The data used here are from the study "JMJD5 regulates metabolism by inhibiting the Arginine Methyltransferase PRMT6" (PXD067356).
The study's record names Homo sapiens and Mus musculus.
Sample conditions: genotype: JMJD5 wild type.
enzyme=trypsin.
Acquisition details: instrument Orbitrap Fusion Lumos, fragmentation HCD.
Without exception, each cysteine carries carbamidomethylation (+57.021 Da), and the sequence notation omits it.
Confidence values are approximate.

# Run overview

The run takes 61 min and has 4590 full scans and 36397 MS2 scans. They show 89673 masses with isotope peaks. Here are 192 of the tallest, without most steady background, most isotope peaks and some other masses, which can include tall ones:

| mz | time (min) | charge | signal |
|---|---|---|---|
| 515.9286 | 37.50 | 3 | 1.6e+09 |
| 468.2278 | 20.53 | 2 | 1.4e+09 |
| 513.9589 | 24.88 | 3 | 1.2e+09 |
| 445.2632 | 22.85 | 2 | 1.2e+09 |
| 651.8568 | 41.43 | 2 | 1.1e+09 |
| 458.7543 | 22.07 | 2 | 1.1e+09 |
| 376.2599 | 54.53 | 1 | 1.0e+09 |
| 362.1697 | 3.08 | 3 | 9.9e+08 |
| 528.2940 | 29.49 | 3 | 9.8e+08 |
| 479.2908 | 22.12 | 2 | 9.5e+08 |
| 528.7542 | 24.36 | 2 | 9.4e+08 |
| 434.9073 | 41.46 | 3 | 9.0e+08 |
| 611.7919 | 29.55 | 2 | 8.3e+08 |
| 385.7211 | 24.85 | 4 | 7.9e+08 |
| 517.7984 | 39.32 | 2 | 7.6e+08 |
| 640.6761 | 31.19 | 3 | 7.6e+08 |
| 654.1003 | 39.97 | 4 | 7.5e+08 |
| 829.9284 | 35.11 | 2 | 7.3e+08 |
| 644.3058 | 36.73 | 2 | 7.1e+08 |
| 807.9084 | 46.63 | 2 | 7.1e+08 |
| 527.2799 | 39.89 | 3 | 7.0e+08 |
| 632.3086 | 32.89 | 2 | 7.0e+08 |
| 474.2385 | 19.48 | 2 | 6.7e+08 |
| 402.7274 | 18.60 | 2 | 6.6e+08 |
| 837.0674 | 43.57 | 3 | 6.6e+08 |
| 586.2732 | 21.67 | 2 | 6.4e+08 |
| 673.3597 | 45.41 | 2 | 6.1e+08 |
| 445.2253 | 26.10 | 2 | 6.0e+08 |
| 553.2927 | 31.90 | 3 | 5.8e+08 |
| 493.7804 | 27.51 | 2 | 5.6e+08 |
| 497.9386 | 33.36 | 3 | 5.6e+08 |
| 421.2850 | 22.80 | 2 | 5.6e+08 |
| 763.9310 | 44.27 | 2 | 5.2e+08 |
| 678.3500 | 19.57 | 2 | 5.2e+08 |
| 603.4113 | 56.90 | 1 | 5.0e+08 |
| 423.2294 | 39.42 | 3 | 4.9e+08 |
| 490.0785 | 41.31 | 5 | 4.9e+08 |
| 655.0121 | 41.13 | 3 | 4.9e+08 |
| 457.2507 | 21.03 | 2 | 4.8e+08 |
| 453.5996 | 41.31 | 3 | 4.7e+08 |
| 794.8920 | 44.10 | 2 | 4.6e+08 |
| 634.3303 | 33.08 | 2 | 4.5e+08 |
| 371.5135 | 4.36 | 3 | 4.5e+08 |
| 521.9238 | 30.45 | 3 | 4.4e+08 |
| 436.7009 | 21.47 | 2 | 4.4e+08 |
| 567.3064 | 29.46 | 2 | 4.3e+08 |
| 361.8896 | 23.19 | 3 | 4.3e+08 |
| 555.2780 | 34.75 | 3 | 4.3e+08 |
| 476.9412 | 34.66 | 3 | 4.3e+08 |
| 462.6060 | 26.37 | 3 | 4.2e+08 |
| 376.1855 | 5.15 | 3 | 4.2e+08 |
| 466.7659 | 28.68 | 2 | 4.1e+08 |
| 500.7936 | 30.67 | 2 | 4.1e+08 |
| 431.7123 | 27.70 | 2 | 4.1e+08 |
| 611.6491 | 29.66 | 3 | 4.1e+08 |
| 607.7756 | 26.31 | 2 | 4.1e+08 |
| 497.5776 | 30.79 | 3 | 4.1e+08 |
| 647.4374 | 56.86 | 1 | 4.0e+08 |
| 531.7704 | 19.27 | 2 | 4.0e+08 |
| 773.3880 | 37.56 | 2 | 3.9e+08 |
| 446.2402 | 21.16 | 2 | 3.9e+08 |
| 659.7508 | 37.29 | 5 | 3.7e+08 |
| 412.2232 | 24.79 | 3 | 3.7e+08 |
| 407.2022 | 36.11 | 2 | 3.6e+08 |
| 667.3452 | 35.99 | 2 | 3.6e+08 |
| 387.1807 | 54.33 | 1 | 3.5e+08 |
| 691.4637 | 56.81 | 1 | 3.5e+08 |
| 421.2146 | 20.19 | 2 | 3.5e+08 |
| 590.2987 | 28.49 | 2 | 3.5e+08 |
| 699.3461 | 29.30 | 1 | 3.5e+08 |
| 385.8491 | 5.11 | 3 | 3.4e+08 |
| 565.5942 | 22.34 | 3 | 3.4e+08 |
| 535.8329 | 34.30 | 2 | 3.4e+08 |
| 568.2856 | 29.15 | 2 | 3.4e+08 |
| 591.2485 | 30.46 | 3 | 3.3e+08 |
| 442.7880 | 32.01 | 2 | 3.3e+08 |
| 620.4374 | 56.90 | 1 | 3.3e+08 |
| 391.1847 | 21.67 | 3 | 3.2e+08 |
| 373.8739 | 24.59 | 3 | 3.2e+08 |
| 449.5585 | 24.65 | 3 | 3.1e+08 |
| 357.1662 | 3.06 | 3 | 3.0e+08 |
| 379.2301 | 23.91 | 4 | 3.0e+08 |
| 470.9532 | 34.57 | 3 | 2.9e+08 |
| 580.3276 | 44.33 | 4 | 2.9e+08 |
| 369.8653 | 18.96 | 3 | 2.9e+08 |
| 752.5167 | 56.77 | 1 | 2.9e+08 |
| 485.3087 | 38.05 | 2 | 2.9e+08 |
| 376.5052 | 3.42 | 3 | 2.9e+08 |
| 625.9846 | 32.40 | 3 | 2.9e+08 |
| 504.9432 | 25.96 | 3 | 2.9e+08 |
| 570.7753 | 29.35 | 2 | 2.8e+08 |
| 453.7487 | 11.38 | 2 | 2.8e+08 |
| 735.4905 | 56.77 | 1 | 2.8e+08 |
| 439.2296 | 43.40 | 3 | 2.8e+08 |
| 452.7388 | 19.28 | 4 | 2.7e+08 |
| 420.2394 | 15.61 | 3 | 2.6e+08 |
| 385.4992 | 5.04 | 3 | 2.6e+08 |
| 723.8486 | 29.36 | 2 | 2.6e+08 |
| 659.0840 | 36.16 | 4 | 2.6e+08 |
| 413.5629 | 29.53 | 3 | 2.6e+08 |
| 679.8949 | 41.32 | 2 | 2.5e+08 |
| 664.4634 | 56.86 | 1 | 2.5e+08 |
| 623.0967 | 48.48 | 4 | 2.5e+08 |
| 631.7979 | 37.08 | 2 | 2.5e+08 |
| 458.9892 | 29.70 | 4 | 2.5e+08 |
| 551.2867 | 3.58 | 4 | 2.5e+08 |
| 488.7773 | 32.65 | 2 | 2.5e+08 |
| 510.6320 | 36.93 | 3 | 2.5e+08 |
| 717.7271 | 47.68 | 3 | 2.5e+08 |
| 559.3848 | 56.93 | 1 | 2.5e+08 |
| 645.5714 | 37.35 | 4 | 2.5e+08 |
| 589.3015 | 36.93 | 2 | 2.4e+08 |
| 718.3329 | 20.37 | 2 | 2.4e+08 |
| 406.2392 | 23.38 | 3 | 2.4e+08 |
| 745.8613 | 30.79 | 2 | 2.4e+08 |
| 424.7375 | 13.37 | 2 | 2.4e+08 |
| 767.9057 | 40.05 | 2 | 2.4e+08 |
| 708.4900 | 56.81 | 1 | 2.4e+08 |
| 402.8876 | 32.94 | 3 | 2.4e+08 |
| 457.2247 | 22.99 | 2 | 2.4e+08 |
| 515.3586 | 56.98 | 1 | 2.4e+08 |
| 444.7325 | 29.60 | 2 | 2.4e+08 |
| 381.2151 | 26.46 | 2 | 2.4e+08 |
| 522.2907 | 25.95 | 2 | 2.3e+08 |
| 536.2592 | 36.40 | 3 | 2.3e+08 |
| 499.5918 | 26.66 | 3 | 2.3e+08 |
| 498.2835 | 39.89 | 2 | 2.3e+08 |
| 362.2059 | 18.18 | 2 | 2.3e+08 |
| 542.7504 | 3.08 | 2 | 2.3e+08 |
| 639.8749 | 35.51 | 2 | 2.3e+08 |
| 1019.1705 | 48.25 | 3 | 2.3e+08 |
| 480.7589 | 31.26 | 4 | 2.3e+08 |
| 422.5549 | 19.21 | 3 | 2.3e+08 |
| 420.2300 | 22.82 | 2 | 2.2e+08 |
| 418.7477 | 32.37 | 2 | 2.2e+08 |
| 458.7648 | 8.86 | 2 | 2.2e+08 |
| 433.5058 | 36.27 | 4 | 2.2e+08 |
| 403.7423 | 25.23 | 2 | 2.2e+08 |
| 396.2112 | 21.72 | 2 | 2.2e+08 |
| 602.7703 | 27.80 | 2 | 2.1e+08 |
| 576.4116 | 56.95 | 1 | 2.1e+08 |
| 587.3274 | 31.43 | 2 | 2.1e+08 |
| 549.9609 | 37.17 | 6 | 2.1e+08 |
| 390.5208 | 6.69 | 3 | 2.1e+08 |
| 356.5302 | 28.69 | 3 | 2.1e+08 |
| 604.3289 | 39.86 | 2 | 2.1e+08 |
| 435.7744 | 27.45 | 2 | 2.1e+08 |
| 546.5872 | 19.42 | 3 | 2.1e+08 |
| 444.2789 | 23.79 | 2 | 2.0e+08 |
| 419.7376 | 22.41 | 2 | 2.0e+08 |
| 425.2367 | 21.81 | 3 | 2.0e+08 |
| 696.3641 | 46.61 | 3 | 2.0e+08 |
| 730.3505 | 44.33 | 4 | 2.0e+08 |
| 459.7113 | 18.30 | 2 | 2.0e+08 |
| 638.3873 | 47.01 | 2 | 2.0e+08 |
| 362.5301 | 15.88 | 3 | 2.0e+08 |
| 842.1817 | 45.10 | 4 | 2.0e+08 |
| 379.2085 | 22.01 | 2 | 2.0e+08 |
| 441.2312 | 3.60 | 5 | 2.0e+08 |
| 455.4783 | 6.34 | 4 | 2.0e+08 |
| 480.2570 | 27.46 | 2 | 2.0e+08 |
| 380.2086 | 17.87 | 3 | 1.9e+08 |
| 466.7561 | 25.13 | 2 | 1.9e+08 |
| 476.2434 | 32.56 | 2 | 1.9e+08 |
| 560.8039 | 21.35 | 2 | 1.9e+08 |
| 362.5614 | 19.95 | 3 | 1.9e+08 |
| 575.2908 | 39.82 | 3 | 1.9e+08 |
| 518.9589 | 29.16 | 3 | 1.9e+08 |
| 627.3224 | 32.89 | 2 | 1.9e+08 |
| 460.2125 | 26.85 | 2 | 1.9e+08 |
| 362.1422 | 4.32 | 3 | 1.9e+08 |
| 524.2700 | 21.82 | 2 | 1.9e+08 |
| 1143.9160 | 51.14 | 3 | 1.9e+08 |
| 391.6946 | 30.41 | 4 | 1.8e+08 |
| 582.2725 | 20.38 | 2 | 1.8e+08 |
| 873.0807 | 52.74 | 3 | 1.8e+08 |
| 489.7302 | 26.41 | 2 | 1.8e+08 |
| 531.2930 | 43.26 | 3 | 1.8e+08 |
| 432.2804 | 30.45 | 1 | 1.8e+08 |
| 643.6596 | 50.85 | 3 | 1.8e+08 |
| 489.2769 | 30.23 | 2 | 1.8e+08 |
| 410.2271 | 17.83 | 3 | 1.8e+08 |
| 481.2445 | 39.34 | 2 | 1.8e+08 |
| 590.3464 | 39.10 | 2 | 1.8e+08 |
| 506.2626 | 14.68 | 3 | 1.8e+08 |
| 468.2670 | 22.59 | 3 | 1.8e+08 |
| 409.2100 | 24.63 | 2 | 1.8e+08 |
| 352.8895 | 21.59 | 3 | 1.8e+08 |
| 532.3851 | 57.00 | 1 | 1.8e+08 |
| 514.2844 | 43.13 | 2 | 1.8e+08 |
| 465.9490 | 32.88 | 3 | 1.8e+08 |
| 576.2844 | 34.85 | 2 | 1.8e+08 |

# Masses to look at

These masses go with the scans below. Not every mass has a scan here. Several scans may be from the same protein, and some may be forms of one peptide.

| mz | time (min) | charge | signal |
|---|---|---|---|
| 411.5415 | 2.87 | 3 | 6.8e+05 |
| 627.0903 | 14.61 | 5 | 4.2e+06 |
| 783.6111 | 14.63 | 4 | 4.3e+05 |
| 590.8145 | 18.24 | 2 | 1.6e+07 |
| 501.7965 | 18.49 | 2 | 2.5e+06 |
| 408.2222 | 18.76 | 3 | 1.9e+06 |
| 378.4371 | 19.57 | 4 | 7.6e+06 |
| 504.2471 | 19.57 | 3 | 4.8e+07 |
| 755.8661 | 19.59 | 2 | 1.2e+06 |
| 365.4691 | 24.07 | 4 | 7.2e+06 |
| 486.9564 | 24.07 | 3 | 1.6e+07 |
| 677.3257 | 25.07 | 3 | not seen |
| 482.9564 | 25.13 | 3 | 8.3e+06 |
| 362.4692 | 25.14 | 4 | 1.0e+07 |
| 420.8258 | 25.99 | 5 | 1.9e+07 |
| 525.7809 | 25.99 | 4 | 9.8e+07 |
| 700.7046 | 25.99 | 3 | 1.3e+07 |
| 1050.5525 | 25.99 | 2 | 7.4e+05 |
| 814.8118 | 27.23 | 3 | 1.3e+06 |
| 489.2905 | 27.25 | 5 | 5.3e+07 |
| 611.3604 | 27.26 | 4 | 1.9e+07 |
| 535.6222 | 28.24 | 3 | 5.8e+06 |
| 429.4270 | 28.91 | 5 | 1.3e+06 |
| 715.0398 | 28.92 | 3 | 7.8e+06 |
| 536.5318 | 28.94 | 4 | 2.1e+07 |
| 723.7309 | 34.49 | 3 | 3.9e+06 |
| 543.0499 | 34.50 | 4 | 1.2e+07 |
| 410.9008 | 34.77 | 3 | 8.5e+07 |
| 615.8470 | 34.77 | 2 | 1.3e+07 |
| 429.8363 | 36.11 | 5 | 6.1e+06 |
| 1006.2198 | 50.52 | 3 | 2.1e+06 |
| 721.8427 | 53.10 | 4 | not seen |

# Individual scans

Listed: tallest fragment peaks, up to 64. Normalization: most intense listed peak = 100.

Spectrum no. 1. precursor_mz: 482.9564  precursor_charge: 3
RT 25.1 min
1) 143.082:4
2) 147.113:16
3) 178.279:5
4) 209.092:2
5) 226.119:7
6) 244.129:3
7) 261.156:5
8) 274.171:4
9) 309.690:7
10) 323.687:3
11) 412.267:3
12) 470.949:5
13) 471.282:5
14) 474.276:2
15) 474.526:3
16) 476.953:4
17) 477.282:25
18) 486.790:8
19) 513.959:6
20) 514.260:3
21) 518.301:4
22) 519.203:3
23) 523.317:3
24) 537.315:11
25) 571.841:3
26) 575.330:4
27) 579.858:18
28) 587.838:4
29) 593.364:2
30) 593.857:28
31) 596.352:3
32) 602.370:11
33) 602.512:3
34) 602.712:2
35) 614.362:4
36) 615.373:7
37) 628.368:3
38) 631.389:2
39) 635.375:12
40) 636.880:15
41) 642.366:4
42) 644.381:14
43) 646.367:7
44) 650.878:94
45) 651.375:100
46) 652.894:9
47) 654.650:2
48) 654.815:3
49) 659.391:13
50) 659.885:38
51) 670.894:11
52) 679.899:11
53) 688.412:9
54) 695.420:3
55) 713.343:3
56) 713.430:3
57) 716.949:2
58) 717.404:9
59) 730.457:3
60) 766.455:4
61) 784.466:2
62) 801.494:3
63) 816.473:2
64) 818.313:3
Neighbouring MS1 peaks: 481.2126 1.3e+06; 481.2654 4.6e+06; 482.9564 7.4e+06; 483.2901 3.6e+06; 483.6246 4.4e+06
Fragment assignments:
- 147.113: y1 +K
- 261.156: y2 +N
- 631.389: y5 +RTL
- 730.457: y6 +V
- 801.494: y7 +A
- 518.301: y9^2 +YA
- 596.352: y10^2 +R
- 652.894: y11^2 +L
- 688.412: y12^2 +A
- 143.082: b2 +AA
- 412.267: b4 +LR
- 575.330: b5 +Y
- 646.367: b6 +A
- 323.687: b6^2
- 717.404: b7 +A
- 816.473: b8 +V
- 486.790: b9^2 +R
- 537.315: b10^2 +T
- 593.857: b11^2 +L
- 650.878: b12^2 +N
- 244.129: y2-NH3
- 614.362: y5-NH3
- 713.430: y6-NH3
- 784.466: y7-NH3
- 587.838: y10-NH3^2
- 644.381: y11-NH3^2
- 679.899: y12-NH3^2
- 642.366: b12-NH3^2
- 476.953: p-H2O^3
- 477.282: p-NH3^3
- 651.375: b12^2 13C
Putative peptide: AALRYAAVRTLNK
Reliability: 99%
Protein: Coatomer subunit gamma-1 (COPG1, Q9Y678)

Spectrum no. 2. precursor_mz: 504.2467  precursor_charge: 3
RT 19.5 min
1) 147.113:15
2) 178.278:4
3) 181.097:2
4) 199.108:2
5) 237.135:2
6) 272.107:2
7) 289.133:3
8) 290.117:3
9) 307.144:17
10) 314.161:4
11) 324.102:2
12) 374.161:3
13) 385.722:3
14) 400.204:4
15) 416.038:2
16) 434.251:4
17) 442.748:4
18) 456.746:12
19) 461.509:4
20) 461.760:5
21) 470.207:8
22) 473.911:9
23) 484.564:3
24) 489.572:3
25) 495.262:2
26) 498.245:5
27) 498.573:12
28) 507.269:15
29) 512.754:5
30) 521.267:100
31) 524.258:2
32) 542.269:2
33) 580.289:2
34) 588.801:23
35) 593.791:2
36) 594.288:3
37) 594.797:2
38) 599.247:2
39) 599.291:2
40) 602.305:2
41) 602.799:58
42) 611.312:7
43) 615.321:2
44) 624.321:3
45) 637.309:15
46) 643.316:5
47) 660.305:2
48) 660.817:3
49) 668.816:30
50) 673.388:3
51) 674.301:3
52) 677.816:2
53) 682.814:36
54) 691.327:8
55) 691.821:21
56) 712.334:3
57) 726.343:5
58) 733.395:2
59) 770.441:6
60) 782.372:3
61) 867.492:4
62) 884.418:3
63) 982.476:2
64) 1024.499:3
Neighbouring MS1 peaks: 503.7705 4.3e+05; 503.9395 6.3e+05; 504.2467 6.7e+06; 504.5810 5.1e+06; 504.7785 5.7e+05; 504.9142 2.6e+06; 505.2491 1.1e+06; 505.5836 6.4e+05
Fragment assignments:
- 147.113: y1 +K
- 307.144: y2 +C
- 470.207: y3 +Y
- 599.247: y4 +E
- 712.334: y5 +L
- 884.418: y7 +TA
- 677.816: y11^2
- 374.161: b3 +RGC
- 314.161: b5^2 +PR
- 400.204: b7^2 +TA
- 456.746: b8^2 +L
- 521.267: b9^2 +E
- 602.799: b10^2 +Y
- 682.814: b11^2 +C
- 289.133: y2-H2O
- 290.117: y2-NH3
- 668.816: y11-H2O^2
- 782.372: b7-NH3
- 1024.499: b9-NH3
- 512.754: b9-NH3^2
- 593.791: b10-H2O^2
- 594.288: b10-NH3^2
- 674.301: b11-NH3^2
- 498.245: p-H2O^3
- 498.573: p-NH3^3
- 324.102: YC internal
Putative peptide: RGCPRTALEYCK
Reliability: 99%
Protein: Ribosome quality control complex subunit TCF25 (TCF25, Q9BQ70)

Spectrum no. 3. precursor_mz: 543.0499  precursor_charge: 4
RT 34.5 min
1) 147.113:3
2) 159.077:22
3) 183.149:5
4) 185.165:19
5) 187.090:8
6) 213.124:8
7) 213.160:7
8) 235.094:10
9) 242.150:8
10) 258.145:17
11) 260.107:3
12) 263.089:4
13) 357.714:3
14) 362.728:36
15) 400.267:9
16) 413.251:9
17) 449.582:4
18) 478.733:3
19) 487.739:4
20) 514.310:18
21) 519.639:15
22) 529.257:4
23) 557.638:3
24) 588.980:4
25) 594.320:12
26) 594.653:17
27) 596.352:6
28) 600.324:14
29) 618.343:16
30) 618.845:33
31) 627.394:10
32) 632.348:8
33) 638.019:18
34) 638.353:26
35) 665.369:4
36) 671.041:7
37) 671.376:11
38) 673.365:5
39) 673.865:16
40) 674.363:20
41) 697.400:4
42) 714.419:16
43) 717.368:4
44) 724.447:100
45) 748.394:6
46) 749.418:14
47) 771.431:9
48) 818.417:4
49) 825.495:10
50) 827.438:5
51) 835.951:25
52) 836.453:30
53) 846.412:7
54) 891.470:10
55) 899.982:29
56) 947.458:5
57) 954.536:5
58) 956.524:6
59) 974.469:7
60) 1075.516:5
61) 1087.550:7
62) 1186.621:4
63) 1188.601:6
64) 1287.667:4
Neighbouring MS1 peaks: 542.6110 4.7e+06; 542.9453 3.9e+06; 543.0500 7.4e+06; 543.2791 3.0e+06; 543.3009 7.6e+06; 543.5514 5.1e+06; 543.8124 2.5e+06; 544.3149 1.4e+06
Fragment assignments:
- 147.113: y1 +K
- 400.267: y3 +PR
- 514.310: y4 +N
- 627.394: y5 +I
- 724.447: y6 +P
- 362.728: y6^2
- 825.495: y7 +T
- 413.251: y7^2
- 771.431: y13^2
- 835.951: y14^2 +E
- 557.638: y14^3
- 899.982: y15^2 +Q
- 600.324: y15^3
- 956.524: y16^2 +L
- 638.019: y16^3
- 671.041: y17^3 +V
- 159.077: b2 +SA
- 258.145: b3 +V
- 954.536: b9
- 827.438: y14-NH3^2
- 891.470: y15-NH3^2
- 185.165: VL-CO internal
- 213.160: VL internal
- 242.150: LQ internal
- 638.353: y16^3 13C
- 671.376: y17^3 13C
- 836.453: y14^2 13C
Putative peptide: SAVLQEARVFNETPINPRK
Reliability: 99%
Protein: Coatomer subunit gamma-1 (COPG1, Q9Y678)

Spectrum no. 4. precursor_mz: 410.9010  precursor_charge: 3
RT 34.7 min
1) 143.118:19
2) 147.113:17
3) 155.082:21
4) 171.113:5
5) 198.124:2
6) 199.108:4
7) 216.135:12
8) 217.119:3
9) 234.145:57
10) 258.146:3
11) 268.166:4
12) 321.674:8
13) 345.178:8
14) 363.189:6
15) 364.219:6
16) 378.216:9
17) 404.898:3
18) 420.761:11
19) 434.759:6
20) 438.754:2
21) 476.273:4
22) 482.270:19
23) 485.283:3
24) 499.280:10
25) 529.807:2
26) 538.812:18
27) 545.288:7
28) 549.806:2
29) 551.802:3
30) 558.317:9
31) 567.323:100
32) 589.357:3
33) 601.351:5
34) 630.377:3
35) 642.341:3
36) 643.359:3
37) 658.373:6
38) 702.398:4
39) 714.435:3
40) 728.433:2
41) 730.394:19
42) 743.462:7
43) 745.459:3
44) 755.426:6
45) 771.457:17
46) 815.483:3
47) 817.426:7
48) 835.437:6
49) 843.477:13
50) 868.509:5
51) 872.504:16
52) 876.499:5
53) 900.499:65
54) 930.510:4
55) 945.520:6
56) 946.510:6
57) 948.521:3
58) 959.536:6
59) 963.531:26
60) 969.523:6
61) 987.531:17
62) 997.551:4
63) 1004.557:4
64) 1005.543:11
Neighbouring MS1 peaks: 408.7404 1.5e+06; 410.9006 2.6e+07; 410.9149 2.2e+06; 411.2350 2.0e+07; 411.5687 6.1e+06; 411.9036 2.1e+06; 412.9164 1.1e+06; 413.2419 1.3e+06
Fragment assignments:
- 147.113: y1 +K
- 234.145: y2 +S
- 363.189: y3 +E
- 476.273: y4 +L
- 589.357: y5 +L
- 745.459: y6 +R
- 876.499: y7 +M
- 438.754: y7^2
- 963.531: y8 +S
- 482.270: y8^2
- 538.812: y9^2 +L
- 567.323: y10^2 +G
- 155.082: b2 +PG
- 268.166: b3 +L
- 642.341: b6 +SMR
- 321.674: b6^2
- 755.426: b7 +L
- 378.216: b7^2
- 868.509: b8 +L
- 434.759: b8^2
- 997.551: b9 +E
- 499.280: b9^2
- 216.135: y2-H2O
- 217.119: y2-NH3
- 345.178: y3-H2O
- 728.433: y6-NH3
- 945.520: y8-H2O
- 946.510: y8-NH3
- 529.807: y9-H2O^2
- 558.317: y10-H2O^2
- 404.898: p-H2O^3
- 143.118: GL-CO internal
- 171.113: GL internal
- 258.146: GLS internal
Putative peptide: PGLSMRLLESK
Reliability: 99%
Protein: Ribosome quality control complex subunit TCF25 (TCF25, Q9BQ70)

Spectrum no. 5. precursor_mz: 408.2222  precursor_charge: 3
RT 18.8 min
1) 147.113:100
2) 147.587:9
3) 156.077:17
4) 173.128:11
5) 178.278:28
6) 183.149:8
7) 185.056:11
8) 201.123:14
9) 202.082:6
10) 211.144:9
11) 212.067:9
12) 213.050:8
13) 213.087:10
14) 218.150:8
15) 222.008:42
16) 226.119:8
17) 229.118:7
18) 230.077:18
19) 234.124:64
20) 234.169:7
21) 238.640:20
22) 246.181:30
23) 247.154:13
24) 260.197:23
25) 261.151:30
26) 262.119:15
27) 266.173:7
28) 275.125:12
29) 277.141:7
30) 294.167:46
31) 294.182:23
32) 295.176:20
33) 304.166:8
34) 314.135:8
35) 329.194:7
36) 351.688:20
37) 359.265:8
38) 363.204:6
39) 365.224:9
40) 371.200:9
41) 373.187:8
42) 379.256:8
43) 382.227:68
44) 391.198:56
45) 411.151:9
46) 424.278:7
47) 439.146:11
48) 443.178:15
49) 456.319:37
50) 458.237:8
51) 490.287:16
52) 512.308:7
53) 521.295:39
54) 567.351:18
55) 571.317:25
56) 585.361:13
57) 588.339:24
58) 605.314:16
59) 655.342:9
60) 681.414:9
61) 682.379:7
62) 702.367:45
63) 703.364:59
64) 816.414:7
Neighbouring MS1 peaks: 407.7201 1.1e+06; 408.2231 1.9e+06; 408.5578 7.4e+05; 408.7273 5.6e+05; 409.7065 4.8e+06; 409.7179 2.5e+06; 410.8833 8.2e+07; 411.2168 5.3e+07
Fragment assignments:
- 147.113: y1 +K
- 260.197: y2 +L
- 490.287: y4 +TE
- 605.314: y5 +D
- 702.367: y6 +P
- 351.688: y6^2
- 816.414: y7 +N
- 294.167: b2 +RH
- 147.587: b2^2
- 521.295: b4 +LN
- 261.151: b4^2
- 277.141: b2-NH3
- 266.173: a2
- 379.256: a3
- 314.135: PDT internal
- 443.178: PDTE internal
Putative peptide: RHLNPDTELK
Reliability: 99%
Protein: Ribosome quality control complex subunit TCF25 (TCF25, Q9BQ70)

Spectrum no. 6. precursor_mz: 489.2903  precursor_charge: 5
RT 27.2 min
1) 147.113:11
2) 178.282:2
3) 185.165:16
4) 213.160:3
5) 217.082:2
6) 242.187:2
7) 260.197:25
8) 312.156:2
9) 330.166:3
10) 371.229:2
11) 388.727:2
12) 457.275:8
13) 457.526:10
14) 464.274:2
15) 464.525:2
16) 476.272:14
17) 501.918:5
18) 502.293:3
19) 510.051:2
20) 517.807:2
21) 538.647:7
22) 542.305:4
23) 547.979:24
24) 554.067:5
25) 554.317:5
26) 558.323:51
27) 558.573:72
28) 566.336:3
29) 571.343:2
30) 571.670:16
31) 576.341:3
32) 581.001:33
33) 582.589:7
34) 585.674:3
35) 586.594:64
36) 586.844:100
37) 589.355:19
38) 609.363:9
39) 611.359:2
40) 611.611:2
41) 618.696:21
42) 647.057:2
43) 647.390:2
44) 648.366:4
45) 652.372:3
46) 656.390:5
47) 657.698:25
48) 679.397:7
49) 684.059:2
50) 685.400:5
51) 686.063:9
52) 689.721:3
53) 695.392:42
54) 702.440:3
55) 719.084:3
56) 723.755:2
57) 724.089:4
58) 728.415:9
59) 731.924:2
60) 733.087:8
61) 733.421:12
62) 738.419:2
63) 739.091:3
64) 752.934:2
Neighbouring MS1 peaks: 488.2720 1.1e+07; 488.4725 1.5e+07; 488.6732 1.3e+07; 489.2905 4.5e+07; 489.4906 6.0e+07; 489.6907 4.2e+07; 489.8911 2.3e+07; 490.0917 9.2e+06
Fragment assignments:
- 147.113: y1 +K
- 260.197: y2 +I
- 476.272: y4 +SE
- 589.355: y5 +L
- 702.440: y6 +I
- 571.343: y14^3
- 647.057: y16^3 +RA
- 213.160: b2 +VL
- 752.934: b12^2
- 502.293: b12^3
- 547.979: b13^3 +H
- 581.001: b14^3 +V
- 618.696: b15^3 +I
- 656.390: b16^3 +L
- 685.400: b17^3 +S
- 728.415: b18^3 +E
- 242.187: y2-H2O
- 371.229: y3-H2O
- 185.165: a2
- 611.359: p^4
- 312.156: LSE-H2O internal
- 330.166: LSE internal
- 611.611: p^4 13C
- 647.390: y16^3 13C
Putative peptide: VLYQRAPRNIHRHVILSEIK
Reliability: 99%
Protein: Ribosome quality control complex subunit TCF25 (TCF25, Q9BQ70)

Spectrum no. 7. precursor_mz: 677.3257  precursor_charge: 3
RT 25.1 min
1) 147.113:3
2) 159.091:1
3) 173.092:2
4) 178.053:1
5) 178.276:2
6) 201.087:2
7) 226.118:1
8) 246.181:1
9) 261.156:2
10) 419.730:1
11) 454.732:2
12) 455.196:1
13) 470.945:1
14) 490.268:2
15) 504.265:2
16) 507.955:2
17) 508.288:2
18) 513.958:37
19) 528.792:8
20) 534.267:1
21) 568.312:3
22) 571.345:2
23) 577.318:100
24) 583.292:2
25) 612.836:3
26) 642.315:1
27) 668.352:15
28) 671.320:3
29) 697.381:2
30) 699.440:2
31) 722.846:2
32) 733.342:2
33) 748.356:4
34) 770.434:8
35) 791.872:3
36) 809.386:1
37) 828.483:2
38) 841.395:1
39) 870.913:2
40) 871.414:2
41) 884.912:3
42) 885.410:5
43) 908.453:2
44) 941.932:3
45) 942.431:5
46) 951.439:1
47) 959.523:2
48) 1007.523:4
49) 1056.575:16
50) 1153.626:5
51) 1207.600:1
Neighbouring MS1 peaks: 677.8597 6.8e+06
Fragment assignments:
- 147.113: y1 +K
- 722.846: y12^2
- 941.932: y16^2
- 261.156: b2 +FL
- 885.410: b15^2
- 942.431: b16^2 +N
- 671.320: p-H2O^3
Putative peptide: FLGMHPCERSDKVPDNK
Reliability: 55%
Protein: Coatomer subunit gamma-1 (COPG1, Q9Y678), if the peptide is right

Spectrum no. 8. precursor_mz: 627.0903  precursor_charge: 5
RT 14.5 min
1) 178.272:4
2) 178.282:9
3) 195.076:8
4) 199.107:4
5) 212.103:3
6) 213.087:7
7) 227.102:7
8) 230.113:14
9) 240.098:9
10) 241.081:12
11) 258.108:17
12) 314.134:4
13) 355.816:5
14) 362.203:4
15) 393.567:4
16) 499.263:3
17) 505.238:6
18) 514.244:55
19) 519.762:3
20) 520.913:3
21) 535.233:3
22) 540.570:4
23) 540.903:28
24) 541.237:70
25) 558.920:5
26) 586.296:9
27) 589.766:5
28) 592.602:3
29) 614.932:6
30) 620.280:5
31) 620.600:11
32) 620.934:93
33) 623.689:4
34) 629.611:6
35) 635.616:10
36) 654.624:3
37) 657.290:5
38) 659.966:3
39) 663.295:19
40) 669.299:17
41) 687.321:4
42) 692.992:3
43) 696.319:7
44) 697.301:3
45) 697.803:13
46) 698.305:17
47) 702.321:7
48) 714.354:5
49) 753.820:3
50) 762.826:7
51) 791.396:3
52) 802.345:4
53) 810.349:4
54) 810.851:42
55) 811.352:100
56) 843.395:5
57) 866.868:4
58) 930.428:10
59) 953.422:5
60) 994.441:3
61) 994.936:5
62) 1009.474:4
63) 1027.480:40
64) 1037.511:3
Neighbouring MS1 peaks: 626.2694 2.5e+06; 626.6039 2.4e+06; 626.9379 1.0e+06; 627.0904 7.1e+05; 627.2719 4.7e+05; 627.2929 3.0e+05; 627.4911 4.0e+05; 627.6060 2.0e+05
Fragment assignments:
- 362.203: y4
- 499.263: y5 +H
- 586.296: y6 +S
- 714.354: y7 +Q
- 843.395: y8 +E
- 930.428: y9 +S
- 1027.480: y10 +P
- 514.244: y10^2
- 620.600: y18^3
- 558.920: b16^3
- 592.602: b17^3 +T
- 635.616: b18^3 +E
- 669.299: b19^3 +T
- 702.321: b20^3 +V
- 1009.474: y10-H2O
- 505.238: y10-H2O^2
- 994.441: b19-H2O^2
- 994.936: b19-NH3^2
- 623.689: p-NH3^5
- 314.134: PSE internal
Putative peptide: GRGQRGNTESKTDGDDTETVPSEQSHASGK
Reliability: 90%
Protein: Ribosome quality control complex subunit TCF25 (TCF25, Q9BQ70)

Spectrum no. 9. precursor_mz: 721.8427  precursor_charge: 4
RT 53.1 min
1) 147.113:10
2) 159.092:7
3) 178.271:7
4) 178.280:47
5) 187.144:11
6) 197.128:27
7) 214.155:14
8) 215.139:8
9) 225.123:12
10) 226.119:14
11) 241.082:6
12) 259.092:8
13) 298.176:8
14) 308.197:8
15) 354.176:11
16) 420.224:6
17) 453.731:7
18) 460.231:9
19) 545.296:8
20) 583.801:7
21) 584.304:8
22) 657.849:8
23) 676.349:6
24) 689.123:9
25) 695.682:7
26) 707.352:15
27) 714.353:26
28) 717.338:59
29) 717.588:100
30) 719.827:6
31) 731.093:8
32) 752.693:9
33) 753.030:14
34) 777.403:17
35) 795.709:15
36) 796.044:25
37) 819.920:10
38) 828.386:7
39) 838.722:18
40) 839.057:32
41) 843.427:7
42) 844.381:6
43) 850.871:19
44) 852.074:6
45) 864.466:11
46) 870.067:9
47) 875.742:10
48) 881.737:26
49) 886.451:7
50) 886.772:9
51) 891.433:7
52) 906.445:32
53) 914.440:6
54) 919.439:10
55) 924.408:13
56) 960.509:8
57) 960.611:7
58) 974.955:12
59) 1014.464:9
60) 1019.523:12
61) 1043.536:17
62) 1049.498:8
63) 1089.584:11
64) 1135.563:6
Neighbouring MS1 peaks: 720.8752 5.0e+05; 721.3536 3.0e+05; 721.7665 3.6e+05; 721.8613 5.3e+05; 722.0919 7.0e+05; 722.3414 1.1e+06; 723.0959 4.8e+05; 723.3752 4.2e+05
Fragment assignments:
- 147.113: y1 +K
- 777.403: y6
- 906.445: y7 +E
- 453.731: y7^2
- 1019.523: y8 +I
- 583.801: y9^2 +F
- 819.920: y13^2
- 714.353: y18^3
- 752.693: y19^3 +D
- 795.709: y20^3 +E
- 838.722: y21^3 +E
- 881.737: y22^3 +E
- 919.439: y23^3 +L
- 225.123: b2-NH3
- 719.827: b13-H2O^2
- 850.871: b15-H2O^2
- 924.408: b16-H2O^2
- 214.155: a2
- 717.338: p-H2O^4
- 717.588: p-NH3^4
- 241.082: EE-H2O internal
- 259.092: EE internal
- 298.176: SPL internal
- 584.304: y9^2 13C
- 753.030: y19^3 13C
- 796.044: y20^3 13C
- 839.057: y21^3 13C
Putative peptide: QLEEEDGSRDSPLFDFIESCLRNK
Reliability: 99%
Protein: Coatomer subunit gamma-1 (COPG1, Q9Y678)

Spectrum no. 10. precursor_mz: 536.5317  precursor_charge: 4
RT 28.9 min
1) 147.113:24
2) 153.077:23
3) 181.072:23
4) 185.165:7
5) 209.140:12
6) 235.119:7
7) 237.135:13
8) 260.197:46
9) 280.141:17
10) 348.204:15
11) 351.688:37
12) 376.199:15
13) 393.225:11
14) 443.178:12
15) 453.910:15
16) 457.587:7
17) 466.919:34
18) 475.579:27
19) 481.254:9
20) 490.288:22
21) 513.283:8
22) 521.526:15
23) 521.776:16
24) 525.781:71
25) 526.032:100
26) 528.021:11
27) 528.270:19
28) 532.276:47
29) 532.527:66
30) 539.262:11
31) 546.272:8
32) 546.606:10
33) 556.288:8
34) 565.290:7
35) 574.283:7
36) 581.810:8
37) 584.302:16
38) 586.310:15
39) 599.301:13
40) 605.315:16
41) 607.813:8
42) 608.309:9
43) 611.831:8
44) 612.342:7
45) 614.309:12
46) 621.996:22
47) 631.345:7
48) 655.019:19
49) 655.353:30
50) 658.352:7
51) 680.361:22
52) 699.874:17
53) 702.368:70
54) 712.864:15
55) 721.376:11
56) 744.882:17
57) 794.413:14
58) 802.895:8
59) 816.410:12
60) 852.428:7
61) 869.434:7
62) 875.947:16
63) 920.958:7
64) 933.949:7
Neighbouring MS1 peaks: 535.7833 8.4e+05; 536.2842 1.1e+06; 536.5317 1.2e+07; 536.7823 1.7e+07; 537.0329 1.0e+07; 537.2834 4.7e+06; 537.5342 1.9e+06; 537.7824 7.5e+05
Compared with scan 5, this peptide measures about 920.45 Da heavier. The peaks in common include scan 5's y1, y2, y4, y5, y6, y6^2 and y7. Shifted by that mass, divided by the ion's charge: scan 5's b2^2 to 607.813 (b9^2 here), b4^2 to 721.376 (b11^2 here).
Fragment assignments:
- 147.113: y1 +K
- 260.197: y2 +L
- 490.288: y4 +TE
- 605.315: y5 +D
- 702.368: y6 +P
- 351.688: y6^2
- 816.410: y7 +N
- 611.831: y10^2 +RHL
- 680.361: y11^2 +H
- 453.910: y11^3
- 744.882: y12^2 +E
- 794.413: y13^2 +V
- 875.947: y14^2 +Y
- 584.302: y14^3
- 621.996: y15^3 +L
- 655.019: y16^3 +V
- 181.072: b1 +(carb)-H
- 280.141: b2 +V
- 393.225: b3 +L
- 556.288: b4 +Y
- 655.353: b5 +V
- 607.813: b9^2
- 721.376: b11^2 +LN
- 481.254: b11^3
- 237.135: y4-NH3^2
- 599.301: b9-NH3^2
- 712.864: b11-NH3^2
- 869.434: b14-NH3^2
- 933.949: b15-NH3^2
- 153.077: a1
- 532.276: p-NH3^4
- 443.178: PDTE internal
- 532.527: p-NH3^4 13C
- 608.309: b9^2 13C
Putative peptide: (carb)-HVLYVEHRHLNPDTELK
Reliability: 85%
Protein: Ribosome quality control complex subunit TCF25 (TCF25, Q9BQ70)

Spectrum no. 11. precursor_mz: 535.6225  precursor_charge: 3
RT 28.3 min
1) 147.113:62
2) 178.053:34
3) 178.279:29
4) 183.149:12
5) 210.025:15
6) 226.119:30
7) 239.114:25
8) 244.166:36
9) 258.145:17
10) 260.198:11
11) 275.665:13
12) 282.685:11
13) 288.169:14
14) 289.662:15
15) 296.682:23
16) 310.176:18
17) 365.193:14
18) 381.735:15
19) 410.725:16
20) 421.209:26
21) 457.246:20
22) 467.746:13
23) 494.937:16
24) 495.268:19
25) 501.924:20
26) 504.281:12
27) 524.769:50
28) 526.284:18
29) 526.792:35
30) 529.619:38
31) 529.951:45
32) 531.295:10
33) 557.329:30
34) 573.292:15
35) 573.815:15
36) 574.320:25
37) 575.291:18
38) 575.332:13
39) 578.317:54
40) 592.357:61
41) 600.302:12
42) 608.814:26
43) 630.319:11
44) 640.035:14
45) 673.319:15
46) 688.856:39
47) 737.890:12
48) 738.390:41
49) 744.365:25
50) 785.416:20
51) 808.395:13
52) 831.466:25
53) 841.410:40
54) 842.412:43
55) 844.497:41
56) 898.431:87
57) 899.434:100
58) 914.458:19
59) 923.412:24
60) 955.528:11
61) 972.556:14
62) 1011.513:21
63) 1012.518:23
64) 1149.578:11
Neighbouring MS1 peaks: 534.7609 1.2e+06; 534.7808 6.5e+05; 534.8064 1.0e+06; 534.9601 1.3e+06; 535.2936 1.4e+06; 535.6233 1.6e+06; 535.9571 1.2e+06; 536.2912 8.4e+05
Fragment assignments:
- 147.113: y1 +K
- 557.329: y5
- 785.416: y7 +NN
- 914.458: y8 +E
- 578.317: b5
- 289.662: b5^2
- 410.725: b7^2 +LE
- 467.746: b8^2 +N
- 524.769: b9^2 +N
- 573.292: b10^2 +P
- 608.814: b11^2 +A
- 258.145: y2-H2O
- 600.302: b11-NH3^2
- 529.619: p-H2O^3
- 529.951: p-NH3^3
Putative peptide: (carb)-AIRGHLENNPALEK
Reliability: 60%
Protein: Large ribosomal subunit protein uL10 (RPLP0, P05388) (or a close relative), if the peptide is right

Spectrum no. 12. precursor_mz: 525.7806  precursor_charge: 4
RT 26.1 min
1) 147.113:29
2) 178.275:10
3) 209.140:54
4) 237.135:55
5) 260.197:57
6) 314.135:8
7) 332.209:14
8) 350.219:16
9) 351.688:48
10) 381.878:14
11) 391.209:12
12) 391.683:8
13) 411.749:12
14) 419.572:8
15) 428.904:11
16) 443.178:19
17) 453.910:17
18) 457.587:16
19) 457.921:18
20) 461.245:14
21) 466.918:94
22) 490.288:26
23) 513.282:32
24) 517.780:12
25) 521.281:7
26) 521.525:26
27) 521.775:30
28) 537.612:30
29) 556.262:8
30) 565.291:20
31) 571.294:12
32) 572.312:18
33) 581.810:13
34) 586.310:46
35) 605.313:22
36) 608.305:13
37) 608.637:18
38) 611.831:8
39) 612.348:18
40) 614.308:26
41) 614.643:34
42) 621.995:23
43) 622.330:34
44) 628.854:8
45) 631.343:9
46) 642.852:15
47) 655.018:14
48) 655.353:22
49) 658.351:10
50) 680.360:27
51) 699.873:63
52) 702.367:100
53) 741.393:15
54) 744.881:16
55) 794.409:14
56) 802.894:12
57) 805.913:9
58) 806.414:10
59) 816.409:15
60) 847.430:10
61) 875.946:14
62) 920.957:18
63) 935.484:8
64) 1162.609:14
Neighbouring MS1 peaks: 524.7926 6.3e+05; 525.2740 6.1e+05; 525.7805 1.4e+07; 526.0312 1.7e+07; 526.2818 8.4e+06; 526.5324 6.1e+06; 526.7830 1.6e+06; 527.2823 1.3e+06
Compared with scan 10, this peptide measures about 43.00 Da lighter. Shared peaks include that scan's y10^2, y11^2, y11^3, y12^2, y13^2, y14^2, y15^3 and y16^3. Shifted by that mass, divided by the ion's charge: scan 10's b2 to 237.135, b3 to 350.219, b4 to 513.282, b5 to 612.348, b9^2 to 586.310.
Fragment assignments:
- 147.113: y1 +K
- 260.197: y2 +L
- 490.288: y4 +TE
- 605.313: y5 +D
- 702.367: y6 +P
- 351.688: y6^2
- 816.409: y7 +N
- 611.831: y10^2 +RHL
- 680.360: y11^2 +H
- 453.910: y11^3
- 744.881: y12^2 +E
- 794.409: y13^2 +V
- 875.946: y14^2 +Y
- 621.995: y15^3 +L
- 655.018: y16^3 +V
- 237.135: b2 +HV
- 350.219: b3 +L
- 513.282: b4 +Y
- 612.348: b5 +V
- 741.393: b6 +E
- 517.780: b8^2 +HR
- 586.310: b9^2 +H
- 391.209: b9^3
- 642.852: b10^2 +L
- 428.904: b10^3
- 699.873: b11^2 +N
- 466.918: b11^3
- 805.913: b13^2 +PD
- 537.612: b13^3
- 571.294: b14^3 +T
- 920.957: b15^2 +E
- 614.308: b15^3
- 332.209: b3-H2O
- 847.430: b14-H2O^2
- 209.140: a2
- 521.281: p-H2O^4
- 521.525: p-NH3^4
- 314.135: PDT internal
- 443.178: PDTE internal
- 556.262: PDTEL internal
- 521.775: p-NH3^4 13C
- 614.643: b15^3 13C
- 622.330: y15^3 13C
- 655.353: y16^3 13C
- 806.414: b13^2 13C
Putative peptide: HVLYVEHRHLNPDTELK
Reliability: 99%
Protein: Ribosome quality control complex subunit TCF25 (TCF25, Q9BQ70)

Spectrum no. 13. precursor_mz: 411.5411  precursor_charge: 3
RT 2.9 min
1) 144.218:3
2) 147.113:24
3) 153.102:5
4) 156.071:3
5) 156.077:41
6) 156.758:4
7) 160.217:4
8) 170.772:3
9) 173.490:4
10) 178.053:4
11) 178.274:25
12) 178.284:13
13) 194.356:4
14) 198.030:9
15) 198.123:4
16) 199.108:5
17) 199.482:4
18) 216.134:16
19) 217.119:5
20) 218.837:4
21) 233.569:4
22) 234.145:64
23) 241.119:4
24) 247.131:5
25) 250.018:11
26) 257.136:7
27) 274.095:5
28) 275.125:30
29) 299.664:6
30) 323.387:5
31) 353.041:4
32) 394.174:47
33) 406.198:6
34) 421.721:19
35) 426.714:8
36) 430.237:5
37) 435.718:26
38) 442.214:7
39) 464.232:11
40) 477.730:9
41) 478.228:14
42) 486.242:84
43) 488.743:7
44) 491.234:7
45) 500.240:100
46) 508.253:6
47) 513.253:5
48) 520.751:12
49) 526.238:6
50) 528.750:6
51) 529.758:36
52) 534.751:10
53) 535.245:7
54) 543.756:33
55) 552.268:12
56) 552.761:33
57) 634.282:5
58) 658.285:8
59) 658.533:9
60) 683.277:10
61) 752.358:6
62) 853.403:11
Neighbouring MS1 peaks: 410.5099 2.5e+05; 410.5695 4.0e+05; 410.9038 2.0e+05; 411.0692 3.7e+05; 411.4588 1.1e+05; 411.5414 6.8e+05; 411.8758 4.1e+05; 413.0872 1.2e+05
Fragment assignments:
- 147.113: y1 +K
- 234.145: y2 +S
- 464.232: y4 +TE
- 488.743: y9^2
- 257.136: b2 +(carb)-GR
- 442.214: b4 +GQ
- 299.664: b5^2 +R
- 435.718: b8^2 +GNT
- 500.240: b9^2 +E
- 543.756: b10^2 +S
- 216.134: y2-H2O
- 217.119: y2-NH3
- 752.358: b7-NH3
- 853.403: b8-NH3
- 426.714: b8-H2O^2
- 491.234: b9-H2O^2
- 534.751: b10-H2O^2
- 535.245: b10-NH3^2
Putative peptide: (carb)-GRGQRGNTESK
Reliability: 80%
Protein: Ribosome quality control complex subunit TCF25 (TCF25, Q9BQ70), if the peptide is right

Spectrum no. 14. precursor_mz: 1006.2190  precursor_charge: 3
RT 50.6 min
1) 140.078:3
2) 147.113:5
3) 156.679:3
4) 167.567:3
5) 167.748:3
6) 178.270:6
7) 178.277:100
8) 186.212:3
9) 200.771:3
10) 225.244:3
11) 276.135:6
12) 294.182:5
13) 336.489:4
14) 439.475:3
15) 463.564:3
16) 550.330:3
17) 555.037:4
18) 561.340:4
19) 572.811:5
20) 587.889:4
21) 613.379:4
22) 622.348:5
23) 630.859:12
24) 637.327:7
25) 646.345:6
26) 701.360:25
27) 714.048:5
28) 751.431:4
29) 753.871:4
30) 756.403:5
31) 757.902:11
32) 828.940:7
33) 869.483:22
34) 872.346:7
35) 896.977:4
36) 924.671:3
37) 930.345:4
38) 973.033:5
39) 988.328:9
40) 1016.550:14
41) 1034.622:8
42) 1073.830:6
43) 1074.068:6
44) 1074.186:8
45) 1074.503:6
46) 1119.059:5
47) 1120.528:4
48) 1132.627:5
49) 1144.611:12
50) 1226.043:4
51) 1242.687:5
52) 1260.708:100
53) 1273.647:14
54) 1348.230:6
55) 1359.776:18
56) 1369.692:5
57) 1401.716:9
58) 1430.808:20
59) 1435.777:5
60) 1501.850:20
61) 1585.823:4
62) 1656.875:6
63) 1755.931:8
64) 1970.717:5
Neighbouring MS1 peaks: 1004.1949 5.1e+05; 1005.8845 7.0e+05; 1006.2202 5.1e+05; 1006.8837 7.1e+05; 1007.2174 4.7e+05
Fragment assignments:
- 147.113: y1 +K
- 294.182: y2 +F
- 561.340: y5 +GPL
- 1034.622: y9
- 1260.708: y11 +PE
- 630.859: y11^2
- 1359.776: y12 +V
- 1430.808: y13 +A
- 1501.850: y14 +A
- 751.431: y14^2
- 756.403: b7
- 869.483: b8 +I
- 1016.550: b9 +F
- 1144.611: b10 +Q
- 572.811: b10^2
- 1273.647: b11 +E
- 637.327: b11^2
- 1401.716: b12 +Q
- 701.360: b12^2
- 757.902: b13^2 +L
- 1585.823: b14 +A
- 1656.875: b15 +A
- 828.940: b15^2
- 1755.931: b16 +V
- 1242.687: y11-H2O
- 622.348: y11-NH3^2
- 276.135: FQ internal
Putative peptide: VAATRQEIFQEQLAAVPEFRGLGPLFK isolated at M+1
Reliability: 99%
Protein: Coatomer subunit gamma-1 (COPG1, Q9Y678)

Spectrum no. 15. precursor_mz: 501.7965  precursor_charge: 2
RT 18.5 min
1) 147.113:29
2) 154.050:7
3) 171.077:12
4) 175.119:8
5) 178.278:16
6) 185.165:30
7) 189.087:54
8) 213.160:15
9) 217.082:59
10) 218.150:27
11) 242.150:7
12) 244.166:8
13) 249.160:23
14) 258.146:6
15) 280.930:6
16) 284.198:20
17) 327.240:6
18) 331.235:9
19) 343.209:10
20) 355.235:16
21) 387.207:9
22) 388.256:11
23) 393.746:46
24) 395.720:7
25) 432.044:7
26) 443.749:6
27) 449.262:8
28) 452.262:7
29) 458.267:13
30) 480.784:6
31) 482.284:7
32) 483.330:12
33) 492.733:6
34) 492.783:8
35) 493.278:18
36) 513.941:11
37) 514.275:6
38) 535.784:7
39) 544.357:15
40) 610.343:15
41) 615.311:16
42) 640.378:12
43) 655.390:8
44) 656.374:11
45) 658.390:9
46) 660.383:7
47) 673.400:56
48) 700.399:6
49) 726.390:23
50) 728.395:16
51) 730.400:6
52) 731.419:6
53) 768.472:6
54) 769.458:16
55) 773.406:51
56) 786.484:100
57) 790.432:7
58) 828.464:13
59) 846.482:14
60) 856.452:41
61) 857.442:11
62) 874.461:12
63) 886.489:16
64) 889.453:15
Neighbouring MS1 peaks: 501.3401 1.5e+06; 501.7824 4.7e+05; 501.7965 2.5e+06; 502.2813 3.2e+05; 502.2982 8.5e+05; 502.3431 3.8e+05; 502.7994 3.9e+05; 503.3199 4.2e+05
Fragment assignments:
- 175.119: y1 +R
- 343.209: y3 +AP
- 790.432: y6 +YQR
- 395.720: y6^2
- 452.262: y7^2 +L
- 213.160: b2 +VL
- 660.383: b5 +YQR
- 731.419: b6 +A
- 482.284: y4-NH3
- 610.343: y5-NH3
- 773.406: y6-NH3
- 387.207: y6-NH3^2
- 886.489: y7-NH3
- 443.749: y7-NH3^2
- 185.165: a2
- 493.278: p-NH3^2
Putative peptide: VLYQRAPR
Reliability: 98%
Protein: Ribosome quality control complex subunit TCF25 (TCF25, Q9BQ70)
Looks chimeric with: SEIERLQK (2+, m/z 501.78): y1 147.113, b2 217.082, y3 388.256, y4 544.357, b5 615.311, y5 673.400, b6 728.395, y6 786.484, b7 856.452

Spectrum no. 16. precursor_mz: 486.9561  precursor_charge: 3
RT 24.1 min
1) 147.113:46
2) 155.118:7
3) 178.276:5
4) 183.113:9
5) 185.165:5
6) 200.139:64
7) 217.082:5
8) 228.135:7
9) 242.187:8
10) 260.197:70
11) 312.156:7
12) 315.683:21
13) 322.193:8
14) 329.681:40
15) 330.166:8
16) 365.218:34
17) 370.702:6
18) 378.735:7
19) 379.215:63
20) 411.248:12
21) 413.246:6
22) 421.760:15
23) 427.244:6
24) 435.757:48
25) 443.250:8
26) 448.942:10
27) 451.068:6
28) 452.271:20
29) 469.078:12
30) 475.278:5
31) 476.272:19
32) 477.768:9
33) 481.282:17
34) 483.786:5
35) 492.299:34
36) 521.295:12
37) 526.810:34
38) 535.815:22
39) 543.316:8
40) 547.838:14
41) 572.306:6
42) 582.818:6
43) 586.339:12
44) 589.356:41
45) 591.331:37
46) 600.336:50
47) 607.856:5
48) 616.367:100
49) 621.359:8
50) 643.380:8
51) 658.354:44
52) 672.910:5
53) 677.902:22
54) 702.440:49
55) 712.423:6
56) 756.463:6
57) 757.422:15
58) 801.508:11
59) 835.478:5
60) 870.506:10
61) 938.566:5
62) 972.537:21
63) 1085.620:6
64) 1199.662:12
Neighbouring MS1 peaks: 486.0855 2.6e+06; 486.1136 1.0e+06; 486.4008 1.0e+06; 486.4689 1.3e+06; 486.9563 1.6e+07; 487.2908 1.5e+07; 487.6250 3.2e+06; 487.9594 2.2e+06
Relative to scan 6, this peptide measures about 983.57 Da lighter. The peaks in common include scan 6's y1, y2, y4, y5 and y6.
Fragment assignments:
- 147.113: y1 +K
- 260.197: y2 +I
- 476.272: y4 +SE
- 589.356: y5 +L
- 702.440: y6 +I
- 801.508: y7 +V
- 938.566: y8 +H
- 547.838: y9^2 +R
- 616.367: y10^2 +H
- 411.248: y10^3
- 672.910: y11^2 +I
- 448.942: y11^3
- 228.135: b2 +NI
- 521.295: b4 +HR
- 658.354: b5 +H
- 329.681: b5^2
- 757.422: b6 +V
- 379.215: b6^2
- 870.506: b7 +I
- 435.757: b7^2
- 492.299: b8^2 +L
- 535.815: b9^2 +S
- 1199.662: b10 +E
- 600.336: b10^2
- 242.187: y2-H2O
- 607.856: y10-NH3^2
- 370.702: b6-NH3^2
- 427.244: b7-NH3^2
- 483.786: b8-NH3^2
- 526.810: b9-H2O^2
- 591.331: b10-H2O^2
- 200.139: a2
- 481.282: p-NH3^3
- 217.082: SE internal
- 312.156: LSE-H2O internal
- 330.166: LSE internal
- 443.250: ILSE internal
Putative peptide: NIHRHVILSEIK
Reliability: 99%
Protein: Ribosome quality control complex subunit TCF25 (TCF25, Q9BQ70)

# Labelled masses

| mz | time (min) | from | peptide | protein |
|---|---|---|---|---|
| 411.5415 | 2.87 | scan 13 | (carb)-GRGQRGNTESK (uncertain) | TCF25, if the peptide is right |
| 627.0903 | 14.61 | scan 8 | GRGQRGNTESKTDGDDTETVPSEQSHASGK | TCF25 |
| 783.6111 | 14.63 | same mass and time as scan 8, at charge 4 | GRGQRGNTESKTDGDDTETVPSEQSHASGK | TCF25 |
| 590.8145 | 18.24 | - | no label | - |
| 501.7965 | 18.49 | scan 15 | VLYQRAPR | TCF25 |
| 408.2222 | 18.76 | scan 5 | RHLNPDTELK | TCF25 |
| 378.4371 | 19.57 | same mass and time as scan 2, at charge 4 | RGCPRTALEYCK | TCF25 |
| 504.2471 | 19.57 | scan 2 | RGCPRTALEYCK | TCF25 |
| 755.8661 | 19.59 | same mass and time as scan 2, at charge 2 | RGCPRTALEYCK | TCF25 |
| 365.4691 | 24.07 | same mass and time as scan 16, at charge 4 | NIHRHVILSEIK | TCF25 |
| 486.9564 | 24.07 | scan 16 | NIHRHVILSEIK | TCF25 |
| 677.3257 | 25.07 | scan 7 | FLGMHPCERSDKVPDNK (uncertain) | COPG1, if the peptide is right |
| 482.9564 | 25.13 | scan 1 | AALRYAAVRTLNK | COPG1 |
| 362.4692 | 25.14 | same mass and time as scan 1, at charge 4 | AALRYAAVRTLNK | COPG1 |
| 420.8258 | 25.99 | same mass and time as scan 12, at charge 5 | HVLYVEHRHLNPDTELK | TCF25 |
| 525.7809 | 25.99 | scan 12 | HVLYVEHRHLNPDTELK | TCF25 |
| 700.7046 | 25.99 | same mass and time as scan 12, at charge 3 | HVLYVEHRHLNPDTELK | TCF25 |
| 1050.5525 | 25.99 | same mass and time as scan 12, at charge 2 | HVLYVEHRHLNPDTELK | TCF25 |
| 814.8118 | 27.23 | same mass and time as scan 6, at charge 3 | VLYQRAPRNIHRHVILSEIK | TCF25 |
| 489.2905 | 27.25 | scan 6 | VLYQRAPRNIHRHVILSEIK | TCF25 |
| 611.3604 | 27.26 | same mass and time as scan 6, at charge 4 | VLYQRAPRNIHRHVILSEIK | TCF25 |
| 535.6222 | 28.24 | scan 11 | (carb)-AIRGHLENNPALEK (uncertain) | RPLP0 (or a close relative), if the peptide is right |
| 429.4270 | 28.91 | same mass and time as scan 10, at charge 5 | (carb)-HVLYVEHRHLNPDTELK | TCF25 |
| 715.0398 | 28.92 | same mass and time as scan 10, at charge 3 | (carb)-HVLYVEHRHLNPDTELK | TCF25 |
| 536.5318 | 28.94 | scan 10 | (carb)-HVLYVEHRHLNPDTELK | TCF25 |
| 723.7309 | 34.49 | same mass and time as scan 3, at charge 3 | SAVLQEARVFNETPINPRK | COPG1 |
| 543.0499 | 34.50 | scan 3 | SAVLQEARVFNETPINPRK | COPG1 |
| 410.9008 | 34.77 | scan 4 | PGLSMRLLESK | TCF25 |
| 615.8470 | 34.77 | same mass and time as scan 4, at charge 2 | PGLSMRLLESK | TCF25 |
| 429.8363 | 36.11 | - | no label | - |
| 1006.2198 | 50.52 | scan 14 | VAATRQEIFQEQLAAVPEFRGLGPLFK isolated at M+1 | COPG1 |
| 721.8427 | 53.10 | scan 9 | QLEEEDGSRDSPLFDFIESCLRNK | COPG1 |

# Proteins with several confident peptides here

- Scans 1, 3, 9 and 14: 4 peptides of Coatomer subunit gamma-1 (COPG1, Q9Y678). These scans cover residues 25-43, 239-262, 301-313 and 605-631 of its 874 residues. Scan 7 may belong here too.
- Scans 2, 4, 5, 6, 8, 10, 12, 15 and 16: 8 peptides of Ribosome quality control complex subunit TCF25 (TCF25, Q9BQ70). These scans cover residues 95-124, 176-192, 232-242, 357-368 and 546-565 of its 676 residues. Scan 13 may belong here too.